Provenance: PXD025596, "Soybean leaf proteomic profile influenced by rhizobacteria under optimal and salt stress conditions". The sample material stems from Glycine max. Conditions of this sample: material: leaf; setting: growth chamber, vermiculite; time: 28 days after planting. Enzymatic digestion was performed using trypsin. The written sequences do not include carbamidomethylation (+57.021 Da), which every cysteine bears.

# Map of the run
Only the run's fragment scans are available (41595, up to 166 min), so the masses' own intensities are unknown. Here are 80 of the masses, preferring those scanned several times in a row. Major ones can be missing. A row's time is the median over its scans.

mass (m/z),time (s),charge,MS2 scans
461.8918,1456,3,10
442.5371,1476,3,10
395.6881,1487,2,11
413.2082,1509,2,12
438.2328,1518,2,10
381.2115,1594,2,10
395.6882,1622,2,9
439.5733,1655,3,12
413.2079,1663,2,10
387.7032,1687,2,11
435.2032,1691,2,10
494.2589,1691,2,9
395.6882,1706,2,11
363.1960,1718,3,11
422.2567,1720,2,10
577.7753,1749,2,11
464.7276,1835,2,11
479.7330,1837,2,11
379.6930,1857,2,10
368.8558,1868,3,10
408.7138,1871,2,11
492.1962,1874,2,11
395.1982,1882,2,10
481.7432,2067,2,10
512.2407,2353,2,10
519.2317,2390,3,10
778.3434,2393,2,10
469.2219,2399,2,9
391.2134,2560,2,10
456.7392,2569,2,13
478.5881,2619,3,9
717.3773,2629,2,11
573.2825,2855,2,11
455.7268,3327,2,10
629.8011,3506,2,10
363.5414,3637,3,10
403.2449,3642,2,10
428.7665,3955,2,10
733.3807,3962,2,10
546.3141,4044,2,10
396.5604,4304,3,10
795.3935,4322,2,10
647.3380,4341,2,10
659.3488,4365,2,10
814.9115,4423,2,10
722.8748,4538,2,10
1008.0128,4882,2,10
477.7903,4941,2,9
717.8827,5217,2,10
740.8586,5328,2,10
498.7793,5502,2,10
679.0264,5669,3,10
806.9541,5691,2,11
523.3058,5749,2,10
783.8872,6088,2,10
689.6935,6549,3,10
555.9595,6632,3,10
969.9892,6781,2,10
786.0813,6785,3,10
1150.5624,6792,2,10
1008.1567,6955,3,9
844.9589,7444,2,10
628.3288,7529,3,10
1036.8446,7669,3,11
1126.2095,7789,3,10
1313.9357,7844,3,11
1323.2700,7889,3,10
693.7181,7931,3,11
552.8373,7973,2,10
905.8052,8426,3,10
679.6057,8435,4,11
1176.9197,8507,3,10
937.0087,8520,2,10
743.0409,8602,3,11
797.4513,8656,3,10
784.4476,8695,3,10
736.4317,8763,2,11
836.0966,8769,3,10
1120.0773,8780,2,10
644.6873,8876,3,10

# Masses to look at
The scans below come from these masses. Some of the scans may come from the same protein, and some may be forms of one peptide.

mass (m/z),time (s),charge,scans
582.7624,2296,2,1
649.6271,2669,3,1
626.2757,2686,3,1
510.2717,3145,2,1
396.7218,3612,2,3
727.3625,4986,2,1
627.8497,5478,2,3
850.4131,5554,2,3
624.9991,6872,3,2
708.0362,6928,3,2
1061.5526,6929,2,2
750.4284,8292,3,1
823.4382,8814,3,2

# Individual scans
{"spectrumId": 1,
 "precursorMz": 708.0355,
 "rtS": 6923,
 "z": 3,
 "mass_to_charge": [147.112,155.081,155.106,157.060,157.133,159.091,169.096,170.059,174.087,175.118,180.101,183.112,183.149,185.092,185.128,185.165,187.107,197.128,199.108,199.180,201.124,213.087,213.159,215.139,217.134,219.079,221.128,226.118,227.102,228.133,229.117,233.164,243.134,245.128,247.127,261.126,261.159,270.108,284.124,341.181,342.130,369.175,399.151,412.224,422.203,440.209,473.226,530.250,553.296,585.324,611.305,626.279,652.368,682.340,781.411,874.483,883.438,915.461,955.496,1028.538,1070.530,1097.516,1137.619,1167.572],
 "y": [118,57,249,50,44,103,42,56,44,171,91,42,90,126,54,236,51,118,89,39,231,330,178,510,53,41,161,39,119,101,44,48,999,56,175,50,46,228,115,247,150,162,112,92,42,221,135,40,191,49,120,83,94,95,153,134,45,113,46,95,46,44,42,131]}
Fragment matches: 215.139 is a2; 228.133 is internal GVA; 229.117 is y2-H2O; 243.134 is b2; 247.127 is y2; 270.108 is internal PDG; 284.124 is internal GPE; 342.130 is internal PED; 369.175 is internal VPDG; 399.151 is internal GPED; 473.226 is y4; 530.250 is y5; 553.296 is internal PDGVAI; 611.305 is b6; 626.279 is y6-H2O; 781.411 is b8
Top candidate: LEVPDGVAIVDKEINGPEDL
Est. probability: 90%
Source protein: UTP--glucose-1-phosphate uridylyltransferase (LOC100790112, I1MBR7)

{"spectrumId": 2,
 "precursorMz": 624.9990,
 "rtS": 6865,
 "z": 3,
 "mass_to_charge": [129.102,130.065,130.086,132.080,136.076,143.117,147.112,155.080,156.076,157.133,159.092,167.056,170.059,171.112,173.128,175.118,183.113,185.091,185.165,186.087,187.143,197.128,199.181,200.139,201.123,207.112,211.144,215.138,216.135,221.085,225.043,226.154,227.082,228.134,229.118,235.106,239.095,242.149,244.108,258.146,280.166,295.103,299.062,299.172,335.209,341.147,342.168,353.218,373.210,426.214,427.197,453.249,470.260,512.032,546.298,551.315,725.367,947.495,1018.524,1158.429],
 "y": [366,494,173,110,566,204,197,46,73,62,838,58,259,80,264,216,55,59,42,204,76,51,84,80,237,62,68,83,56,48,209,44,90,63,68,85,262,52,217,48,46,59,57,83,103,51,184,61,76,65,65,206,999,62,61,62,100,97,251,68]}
Fragment matches: 129.102 is y1-H2O; 130.086 is y1-NH3; 147.112 is y1; 159.092 is imm. W; 244.108 is b2; 258.146 is y2-H2O; 299.172 is internal IAN; 373.210 is y3; 426.214 is b4-H2O; 470.260 is y4; 725.367 is b7-NH3; 947.495 is y8; 1018.524 is y9
Top candidate: WGISIANIADFSKPPEK
Est. probability: 90%
Source protein: Mitochondrial pyruvate carrier (C6SY97)

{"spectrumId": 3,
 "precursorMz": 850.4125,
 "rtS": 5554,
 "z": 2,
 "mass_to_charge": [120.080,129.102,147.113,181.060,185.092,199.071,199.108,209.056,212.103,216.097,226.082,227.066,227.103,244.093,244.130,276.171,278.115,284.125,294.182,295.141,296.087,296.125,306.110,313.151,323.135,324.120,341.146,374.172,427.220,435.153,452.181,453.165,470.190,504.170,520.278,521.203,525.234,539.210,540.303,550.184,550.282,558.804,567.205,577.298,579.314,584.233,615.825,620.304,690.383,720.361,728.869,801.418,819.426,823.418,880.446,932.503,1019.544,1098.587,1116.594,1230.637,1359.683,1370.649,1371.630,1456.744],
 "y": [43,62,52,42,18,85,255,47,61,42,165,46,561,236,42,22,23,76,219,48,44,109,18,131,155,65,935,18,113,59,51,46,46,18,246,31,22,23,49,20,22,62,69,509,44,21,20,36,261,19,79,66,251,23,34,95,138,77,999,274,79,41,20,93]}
Fragment matches: 120.080 is imm. F; 129.102 is y1-H2O; 147.113 is y1; 185.092 is internal PS; 199.108 is internal PE-CO; 212.103 is internal NP; 216.097 is a2; 226.082 is b2-H2O; 227.066 is b2-NH3; 227.103 is internal PE; 244.093 is b2; 276.171 is y2-H2O; 284.125 is internal GPE; 294.182 is y2; 313.151 is a3; 323.135 is b3-H2O; 324.120 is b3-NH3; 341.146 is b3; 374.172 is internal PEF; 427.220 is internal PSIE; 452.181 is b4-H2O; 453.165 is b4-NH3; 470.190 is b4; 520.278 is y4; 525.234 is internal PENPS; 540.303 is internal PSIEL; 550.282 is y10-NH3²⁺; 558.804 is y10²⁺; 567.205 is b5-NH3; 577.298 is y5; 584.233 is b5; 615.825 is y11²⁺; 690.383 is y6; 720.361 is y13-NH3²⁺; 728.869 is y13²⁺; 801.418 is y7-H2O; 819.426 is y7; 932.503 is y8; 1019.544 is y9; 1098.587 is y10-H2O; 1116.594 is y10; 1230.637 is y11; 1359.683 is y12; 1456.744 is y13
Top candidate: ENPENPSIELGPEFK
Est. probability: 99%
Source protein: UTP--glucose-1-phosphate uridylyltransferase (LOC100790112, I1MBR7)

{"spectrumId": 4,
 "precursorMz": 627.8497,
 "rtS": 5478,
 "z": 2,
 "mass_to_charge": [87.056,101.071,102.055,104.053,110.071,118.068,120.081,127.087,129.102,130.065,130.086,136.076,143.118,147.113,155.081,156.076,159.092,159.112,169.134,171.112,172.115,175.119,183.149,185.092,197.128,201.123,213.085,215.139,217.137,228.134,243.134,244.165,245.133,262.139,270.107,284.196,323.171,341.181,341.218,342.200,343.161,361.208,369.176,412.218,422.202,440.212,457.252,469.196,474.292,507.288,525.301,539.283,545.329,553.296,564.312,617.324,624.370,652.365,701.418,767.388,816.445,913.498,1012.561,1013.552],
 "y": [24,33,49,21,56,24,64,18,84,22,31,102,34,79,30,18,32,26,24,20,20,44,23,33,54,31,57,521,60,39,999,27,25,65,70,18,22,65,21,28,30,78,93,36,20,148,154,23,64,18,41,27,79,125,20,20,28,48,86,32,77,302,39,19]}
Fragment matches: 102.055 is imm. E; 129.102 is y1-H2O; 130.086 is y1-NH3; 143.118 is internal VA-CO; 147.113 is y1; 169.134 is internal VP-CO; 171.112 is internal VA; 185.092 is internal PD-CO; 197.128 is internal VP; 213.085 is internal PD; 215.139 is a2; 228.134 is internal GVA; 243.134 is b2; 262.139 is y2; 270.107 is internal PDG; 284.196 is internal VAI; 341.218 is internal GVAI; 342.200 is b3; 343.161 is internal DGVA; 361.208 is y3; 369.176 is internal VPDG; 440.212 is internal PDGVA; 457.252 is y9²⁺; 474.292 is y4; 545.329 is y5; 553.296 is internal PDGVAI; 701.418 is y7; 816.445 is y8; 913.498 is y9; 1012.561 is y10
Top candidate: LEVPDGVAIVDK
Est. probability: 99%
Source protein: UTP--glucose-1-phosphate uridylyltransferase (LOC100790112, I1MBR7)

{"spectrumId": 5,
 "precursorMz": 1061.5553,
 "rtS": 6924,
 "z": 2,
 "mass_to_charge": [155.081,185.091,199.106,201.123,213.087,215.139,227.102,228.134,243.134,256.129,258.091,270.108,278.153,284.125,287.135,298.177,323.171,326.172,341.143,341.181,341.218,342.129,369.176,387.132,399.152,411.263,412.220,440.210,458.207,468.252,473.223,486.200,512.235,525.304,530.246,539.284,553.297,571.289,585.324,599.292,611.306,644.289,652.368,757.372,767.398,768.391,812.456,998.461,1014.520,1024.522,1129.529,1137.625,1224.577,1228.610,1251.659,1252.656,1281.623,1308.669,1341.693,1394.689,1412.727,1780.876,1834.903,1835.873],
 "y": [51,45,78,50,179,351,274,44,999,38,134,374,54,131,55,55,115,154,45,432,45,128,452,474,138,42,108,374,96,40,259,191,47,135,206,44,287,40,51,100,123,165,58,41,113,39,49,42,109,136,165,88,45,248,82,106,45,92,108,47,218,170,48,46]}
Same neutral mass as scan 1, at another charge and at about the same time. Shared peaks include scan 1's b2, b6, y4 and y5.
Fragment matches: 215.139 is a2; 228.134 is internal GVA; 243.134 is b2; 270.108 is internal PDG; 284.125 is internal GPE; 326.172 is internal EVP; 341.218 is internal GVAI; 342.129 is internal PED; 369.176 is internal VPDG; 399.152 is internal GPED; 473.223 is y4; 512.235 is y5-H2O; 530.246 is y5; 553.297 is internal PDGVAI; 611.306 is b6; 644.289 is y6; 757.372 is y7; 1014.520 is y9; 1129.529 is y10; 1228.610 is y11; 1341.693 is y12; 1412.727 is y13; 1780.876 is y17
Top candidate: LEVPDGVAIVDKEINGPEDL
Est. probability: 90%
Source protein: UTP--glucose-1-phosphate uridylyltransferase (LOC100790112, I1MBR7)

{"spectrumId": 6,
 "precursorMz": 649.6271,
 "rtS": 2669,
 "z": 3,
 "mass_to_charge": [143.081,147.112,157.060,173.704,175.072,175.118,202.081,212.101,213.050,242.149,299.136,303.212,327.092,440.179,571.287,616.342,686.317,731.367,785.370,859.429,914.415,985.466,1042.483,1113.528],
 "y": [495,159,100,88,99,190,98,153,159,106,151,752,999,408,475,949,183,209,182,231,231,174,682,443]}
Fragment matches: 143.081 is b2; 147.112 is y1; 157.060 is internal SS-H2O; 175.072 is internal SS; 202.081 is internal SN; 212.101 is b3-H2O; 299.136 is b4-H2O; 571.287 is y5; 686.317 is y6; 785.370 is y7; 914.415 is y8; 985.466 is y9; 1042.483 is y10; 1113.528 is y11
Top candidate: AASSSASSNAAGAEVDSHAEK
Est. probability: 90%
Source protein: Protein TPLATE (LOC100787122, I1MLL7)

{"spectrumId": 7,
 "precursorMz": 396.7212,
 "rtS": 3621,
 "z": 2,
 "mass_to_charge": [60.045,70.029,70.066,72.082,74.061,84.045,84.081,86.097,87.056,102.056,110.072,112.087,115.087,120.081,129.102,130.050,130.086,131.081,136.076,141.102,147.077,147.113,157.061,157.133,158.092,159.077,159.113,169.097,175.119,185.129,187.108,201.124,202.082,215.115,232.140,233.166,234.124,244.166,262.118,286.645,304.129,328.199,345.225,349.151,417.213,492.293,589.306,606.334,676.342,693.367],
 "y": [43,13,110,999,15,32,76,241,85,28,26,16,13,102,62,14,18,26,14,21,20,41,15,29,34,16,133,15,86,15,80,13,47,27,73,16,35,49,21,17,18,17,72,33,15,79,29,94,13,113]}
Fragment matches: 60.045 is imm. S; 72.082 is imm. V; 86.097 is imm. L/I; 87.056 is imm. N; 112.087 is imm. R-NH3; 120.081 is imm. F; 158.092 is y1-NH3; 159.113 is a2; 169.097 is b2-H2O; 175.119 is y1; 187.108 is b2; 202.082 is internal SN; 215.115 is y2-NH3; 232.140 is y2; 234.124 is internal NF-CO; 262.118 is internal NF; 328.199 is y3-NH3; 345.225 is y3; 349.151 is internal SNF; 492.293 is y4; 589.306 is y5-NH3; 606.334 is y5; 676.342 is y6-NH3; 693.367 is y6
Top candidate: VSNFLGR
Est. probability: 99%
Source protein: UTP--glucose-1-phosphate uridylyltransferase (LOC100790112, I1MBR7)

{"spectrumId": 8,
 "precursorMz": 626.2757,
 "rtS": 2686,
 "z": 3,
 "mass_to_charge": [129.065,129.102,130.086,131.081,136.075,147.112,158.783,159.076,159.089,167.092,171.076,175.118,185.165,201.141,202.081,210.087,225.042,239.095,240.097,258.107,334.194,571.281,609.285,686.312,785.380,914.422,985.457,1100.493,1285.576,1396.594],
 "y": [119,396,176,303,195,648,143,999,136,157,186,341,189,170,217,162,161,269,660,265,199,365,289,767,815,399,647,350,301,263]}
Fragment matches: 129.102 is y1-H2O; 130.086 is y1-NH3; 131.081 is a2; 147.112 is y1; 159.076 is b2; 202.081 is internal SN; 258.107 is internal ADA; 571.281 is y5; 686.312 is y6; 785.380 is y7; 914.422 is y8; 985.457 is y9; 1100.493 is y10; 1285.576 is y12
Top candidate: ASSTSASNADAEVDSHAEK
Est. probability: 99%
Source protein: a variant or close relative of Protein TPLATE (LOC100787122, I1MLL7)

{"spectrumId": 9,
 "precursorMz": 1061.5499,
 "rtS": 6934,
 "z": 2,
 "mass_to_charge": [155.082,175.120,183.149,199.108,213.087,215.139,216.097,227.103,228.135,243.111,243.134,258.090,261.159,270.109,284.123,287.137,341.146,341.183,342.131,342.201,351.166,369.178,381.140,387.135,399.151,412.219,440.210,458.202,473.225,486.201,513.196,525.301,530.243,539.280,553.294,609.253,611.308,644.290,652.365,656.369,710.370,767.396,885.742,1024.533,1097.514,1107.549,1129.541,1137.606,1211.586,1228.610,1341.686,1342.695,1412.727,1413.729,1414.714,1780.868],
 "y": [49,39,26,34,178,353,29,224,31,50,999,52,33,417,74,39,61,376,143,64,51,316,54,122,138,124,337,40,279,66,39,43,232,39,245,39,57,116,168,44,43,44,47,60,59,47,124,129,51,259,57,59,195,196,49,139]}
The same neutral mass as scan 1, in a different charge state and at about the same time. Shared peaks include scan 1's b2, b6, y4 and y5.
Fragment matches: 155.082 is internal GP; 199.108 is internal PE-CO; 213.087 is internal PD; 215.139 is a2; 227.103 is internal PE; 228.135 is internal IN; 243.134 is b2; 270.109 is internal PDG; 284.123 is internal GPE; 342.131 is internal PED; 342.201 is b3; 369.178 is internal VPDG; 399.151 is internal GPED; 473.225 is y4; 530.243 is y5; 553.294 is internal PDGVAI; 611.308 is b6; 644.290 is y6; 710.370 is b7; 1129.541 is y10; 1211.586 is y11-NH3; 1228.610 is y11; 1341.686 is y12; 1342.695 is y12 M+1; 1412.727 is y13; 1413.729 is y13 M+1; 1780.868 is y17
Top candidate: LEVPDGVAIVDKEINGPEDL
Est. probability: 99%
Source protein: UTP--glucose-1-phosphate uridylyltransferase (LOC100790112, I1MBR7)

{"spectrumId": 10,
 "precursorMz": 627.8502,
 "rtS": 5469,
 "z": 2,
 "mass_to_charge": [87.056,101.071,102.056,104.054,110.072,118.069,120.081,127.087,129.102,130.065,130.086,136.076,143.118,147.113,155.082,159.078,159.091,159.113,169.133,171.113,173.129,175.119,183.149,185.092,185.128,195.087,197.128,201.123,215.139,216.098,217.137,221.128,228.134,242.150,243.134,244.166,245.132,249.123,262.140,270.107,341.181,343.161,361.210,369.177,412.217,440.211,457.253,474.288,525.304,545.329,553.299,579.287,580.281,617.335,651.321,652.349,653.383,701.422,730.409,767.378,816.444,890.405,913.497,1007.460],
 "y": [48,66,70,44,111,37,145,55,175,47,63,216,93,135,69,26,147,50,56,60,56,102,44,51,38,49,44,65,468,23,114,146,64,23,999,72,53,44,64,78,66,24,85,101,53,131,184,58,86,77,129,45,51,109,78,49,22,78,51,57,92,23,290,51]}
Same precursor as scan 4 and at about the same time. Shared peaks include scan 4's y2, y3, y4, y5, y7, y8, y9 and y9²⁺.
Fragment matches: 102.056 is imm. E; 129.102 is y1-H2O; 130.086 is y1-NH3; 143.118 is internal VA-CO; 147.113 is y1; 169.133 is internal VP-CO; 171.113 is internal VA; 185.128 is internal AI; 197.128 is internal VP; 215.139 is a2; 228.134 is internal GVA; 243.134 is b2; 262.140 is y2; 270.107 is internal PDG; 343.161 is internal DGVA; 361.210 is y3; 369.177 is internal VPDG; 440.211 is internal PDGVA; 457.253 is y9²⁺; 474.288 is y4; 545.329 is y5; 553.299 is internal PDGVAI; 701.422 is y7; 816.444 is y8; 913.497 is y9
Top candidate: LEVPDGVAIVDK
Est. probability: 99%
Source protein: UTP--glucose-1-phosphate uridylyltransferase (LOC100790112, I1MBR7)

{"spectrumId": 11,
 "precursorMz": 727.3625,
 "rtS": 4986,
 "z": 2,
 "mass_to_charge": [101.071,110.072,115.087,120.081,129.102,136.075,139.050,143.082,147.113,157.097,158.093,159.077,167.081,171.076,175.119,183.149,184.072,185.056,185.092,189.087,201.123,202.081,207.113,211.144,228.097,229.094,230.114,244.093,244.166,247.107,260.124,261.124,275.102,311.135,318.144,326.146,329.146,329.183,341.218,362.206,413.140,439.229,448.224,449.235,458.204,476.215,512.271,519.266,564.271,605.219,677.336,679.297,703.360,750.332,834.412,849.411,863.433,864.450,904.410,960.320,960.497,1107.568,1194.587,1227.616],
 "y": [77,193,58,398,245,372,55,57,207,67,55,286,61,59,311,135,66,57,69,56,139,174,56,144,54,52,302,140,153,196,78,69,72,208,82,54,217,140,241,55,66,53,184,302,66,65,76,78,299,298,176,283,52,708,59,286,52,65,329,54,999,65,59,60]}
Fragment matches: 101.071 is imm. Q; 120.081 is imm. F; 129.102 is y1-H2O; 147.113 is y1; 159.077 is b2; 260.124 is b3; 329.146 is b4-H2O; 362.206 is y3; 449.235 is y4; 476.215 is b5-H2O; 512.271 is internal PSVLD; 564.271 is y5; 677.336 is y6; 863.433 is y8; 960.497 is y9; 1107.568 is y10; 1194.587 is y11
Top candidate: TGTSFPSVLDSSQK
Est. probability: 99%
Source protein: Chalcone isomerase (CHI3B2, I1N9I2)

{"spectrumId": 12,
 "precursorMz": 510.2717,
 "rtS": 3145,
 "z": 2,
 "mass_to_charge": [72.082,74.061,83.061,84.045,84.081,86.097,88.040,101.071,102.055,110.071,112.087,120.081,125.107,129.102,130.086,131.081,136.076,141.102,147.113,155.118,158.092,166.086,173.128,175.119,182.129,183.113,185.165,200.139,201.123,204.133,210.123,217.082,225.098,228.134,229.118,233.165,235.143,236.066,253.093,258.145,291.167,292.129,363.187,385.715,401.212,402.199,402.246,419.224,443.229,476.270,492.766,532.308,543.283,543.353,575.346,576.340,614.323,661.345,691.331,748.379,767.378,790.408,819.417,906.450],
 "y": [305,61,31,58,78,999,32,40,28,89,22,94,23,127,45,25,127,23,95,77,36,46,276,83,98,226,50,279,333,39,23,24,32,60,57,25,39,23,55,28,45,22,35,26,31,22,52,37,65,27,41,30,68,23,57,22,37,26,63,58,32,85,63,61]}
Fragment matches: 84.045 is imm. E-H2O; 84.081 is imm. K-NH3; 86.097 is imm. L/I; 101.071 is imm. Q; 102.055 is imm. E; 129.102 is y1-H2O; 130.086 is y1-NH3; 147.113 is y1; 173.128 is a2; 183.113 is b2-H2O; 201.123 is b2; 217.082 is internal SE; 258.145 is y5-NH3²⁺; 291.167 is y3; 401.212 is y4-H2O; 402.199 is y4-NH3; 419.224 is y4; 532.308 is y5; 661.345 is y6; 748.379 is y7; 819.417 is y8; 906.450 is y9
Top candidate: LSASELQGSK
Est. probability: 99%
Source protein: Chalcone isomerase (CHI3B2, I1N9I2)

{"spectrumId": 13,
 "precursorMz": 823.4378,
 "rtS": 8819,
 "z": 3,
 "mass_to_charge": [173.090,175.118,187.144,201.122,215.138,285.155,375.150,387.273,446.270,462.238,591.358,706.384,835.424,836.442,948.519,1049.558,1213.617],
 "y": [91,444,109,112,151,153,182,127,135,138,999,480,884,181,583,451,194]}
Fragment matches: 173.090 is b2; 175.118 is y1; 187.144 is internal TL-CO; 215.138 is internal TL; 375.150 is b4; 387.273 is y3; 591.358 is y5; 706.384 is y6; 835.424 is y7; 948.519 is y8; 1049.558 is y9
Top candidate: ATSDLLLVQSDLYTLEDGFVIR
Est. probability: 90%
Source protein: UTP--glucose-1-phosphate uridylyltransferase (LOC100790112, I1MBR7)

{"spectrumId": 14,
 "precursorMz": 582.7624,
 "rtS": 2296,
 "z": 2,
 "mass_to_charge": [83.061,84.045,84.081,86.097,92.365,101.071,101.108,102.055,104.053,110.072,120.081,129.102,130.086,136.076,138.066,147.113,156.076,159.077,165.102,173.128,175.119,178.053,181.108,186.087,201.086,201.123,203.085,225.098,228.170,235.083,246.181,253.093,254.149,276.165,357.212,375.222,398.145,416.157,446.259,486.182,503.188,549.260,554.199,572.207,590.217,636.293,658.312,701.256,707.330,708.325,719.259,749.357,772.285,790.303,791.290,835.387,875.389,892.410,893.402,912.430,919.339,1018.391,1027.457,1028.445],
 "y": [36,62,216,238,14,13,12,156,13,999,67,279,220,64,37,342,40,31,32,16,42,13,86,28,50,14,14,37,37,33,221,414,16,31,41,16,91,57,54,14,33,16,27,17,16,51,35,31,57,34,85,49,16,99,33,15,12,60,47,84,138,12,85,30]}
Fragment matches: 84.045 is imm. E-H2O; 84.081 is imm. K-NH3; 101.108 is imm. K; 102.055 is imm. E; 110.072 is imm. H; 129.102 is y1-H2O; 130.086 is y1-NH3; 136.076 is imm. Y; 147.113 is y1; 201.086 is internal EA; 225.098 is a2; 228.170 is y2-H2O; 235.083 is b2-H2O; 246.181 is y2; 253.093 is b2; 357.212 is y3-H2O; 375.222 is y3; 398.145 is b3-H2O; 416.157 is b3; 446.259 is y4; 503.188 is b4; 572.207 is b5-H2O; 590.217 is b5; 701.256 is b6-H2O; 719.259 is b6; 749.357 is y7; 772.285 is b7-H2O; 790.303 is b7; 912.430 is y8; 919.339 is b8; 1027.457 is y9
Top candidate: HDYSSEAEVK
Est. probability: 99%
Source protein: Mitochondrial pyruvate carrier (C6SY97)

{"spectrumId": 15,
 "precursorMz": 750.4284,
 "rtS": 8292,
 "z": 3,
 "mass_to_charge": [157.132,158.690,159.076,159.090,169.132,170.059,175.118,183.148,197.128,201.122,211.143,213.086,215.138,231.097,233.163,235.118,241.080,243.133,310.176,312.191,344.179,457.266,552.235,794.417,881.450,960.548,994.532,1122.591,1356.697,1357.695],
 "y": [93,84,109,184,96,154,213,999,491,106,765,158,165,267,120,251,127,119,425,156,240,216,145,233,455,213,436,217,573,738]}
Fragment matches: 169.132 is internal PV-CO; 175.118 is y1; 183.148 is a2; 197.128 is internal PV; 201.122 is internal IS; 211.143 is b2; 213.086 is internal TE-H2O; 215.138 is internal LT; 231.097 is internal TE; 235.118 is internal PH; 243.133 is internal EL; 312.191 is internal PLT; 344.179 is internal LTE; 457.266 is internal LTEL; 794.417 is y6; 881.450 is y7; 994.532 is y8; 1122.591 is y9; 1356.697 is y11; 1357.695 is y11 M+1
Top candidate: IPLTELLLPHQISPVEFFR
Est. probability: 90%
Source protein: Protein TPLATE (LOC100787122, I1MLL7)

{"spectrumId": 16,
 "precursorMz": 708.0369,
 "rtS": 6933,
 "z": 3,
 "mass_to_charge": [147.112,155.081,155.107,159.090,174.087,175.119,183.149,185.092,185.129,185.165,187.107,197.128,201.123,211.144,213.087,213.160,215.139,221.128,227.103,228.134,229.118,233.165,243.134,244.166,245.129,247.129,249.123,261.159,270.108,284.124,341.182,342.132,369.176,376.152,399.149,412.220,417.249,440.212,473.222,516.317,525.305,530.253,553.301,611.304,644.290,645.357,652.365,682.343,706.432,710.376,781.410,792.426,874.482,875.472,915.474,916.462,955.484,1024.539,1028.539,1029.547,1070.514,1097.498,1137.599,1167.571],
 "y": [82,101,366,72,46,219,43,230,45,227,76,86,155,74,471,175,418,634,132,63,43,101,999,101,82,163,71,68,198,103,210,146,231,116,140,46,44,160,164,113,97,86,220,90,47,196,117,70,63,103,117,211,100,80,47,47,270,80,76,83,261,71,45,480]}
Same neutral mass as scan 9, in a different charge state and at about the same time. Shared peaks include scan 9's b2, b6, b7, y4 and y6.
Fragment matches: 215.139 is a2; 228.134 is internal GVA; 229.118 is y2-H2O; 243.134 is b2; 247.129 is y2; 270.108 is internal PDG; 284.124 is internal GPE; 342.132 is internal PED; 369.176 is internal VPDG; 399.149 is internal GPED; 440.212 is internal PDGVA; 473.222 is y4; 553.301 is internal PDGVAI; 611.304 is b6; 644.290 is y6; 710.376 is b7; 781.410 is b8
Top candidate: LEVPDGVAIVDKEINGPEDL
Est. probability: 90%
Source protein: UTP--glucose-1-phosphate uridylyltransferase (LOC100790112, I1MBR7)

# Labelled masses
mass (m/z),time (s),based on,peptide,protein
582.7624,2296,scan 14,HDYSSEAEVK,Mitochondrial pyruvate carrier (C6SY97)
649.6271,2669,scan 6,AASSSASSNAAGAEVDSHAEK,Protein TPLATE (I1MLL7)
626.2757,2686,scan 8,ASSTSASNADAEVDSHAEK,a variant or close relative of Protein TPLATE (I1MLL7)
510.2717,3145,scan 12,LSASELQGSK,CHI3B2
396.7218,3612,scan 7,VSNFLGR,UTP--glucose-1-phosphate uridylyltransferase (I1MBR7)
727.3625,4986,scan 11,TGTSFPSVLDSSQK,CHI3B2
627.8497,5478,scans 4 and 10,LEVPDGVAIVDK,UTP--glucose-1-phosphate uridylyltransferase (I1MBR7)
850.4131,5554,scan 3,ENPENPSIELGPEFK,UTP--glucose-1-phosphate uridylyltransferase (I1MBR7)
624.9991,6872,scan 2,WGISIANIADFSKPPEK,Mitochondrial pyruvate carrier (C6SY97)
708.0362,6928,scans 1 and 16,LEVPDGVAIVDKEINGPEDL,UTP--glucose-1-phosphate uridylyltransferase (I1MBR7)
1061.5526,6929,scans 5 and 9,LEVPDGVAIVDKEINGPEDL,UTP--glucose-1-phosphate uridylyltransferase (I1MBR7)
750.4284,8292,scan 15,IPLTELLLPHQISPVEFFR,Protein TPLATE (I1MLL7)
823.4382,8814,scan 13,ATSDLLLVQSDLYTLEDGFVIR,UTP--glucose-1-phosphate uridylyltransferase (I1MBR7)

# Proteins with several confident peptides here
- Scans 1, 3, 4, 5, 7, 9, 10, 13 and 16: 5 peptides of UTP--glucose-1-phosphate uridylyltransferase (LOC100790112, I1MBR7). These scans cover residues 361-382, 387-401, 403-409 and 450-469 of its 469 residues.
- Scans 2 and 14: 2 peptides of Mitochondrial pyruvate carrier (C6SY97). These scans cover residues 28-44 and 95-104 of its 109 residues.
- Scans 6, 8 and 15: 3 peptides of Protein TPLATE (LOC100787122, I1MLL7) or of its close relatives.
- Scans 11 and 12: 2 peptides of Chalcone isomerase (CHI3B2, I1N9I2). These scans cover residues 82-95 and 137-146 of its 275 residues.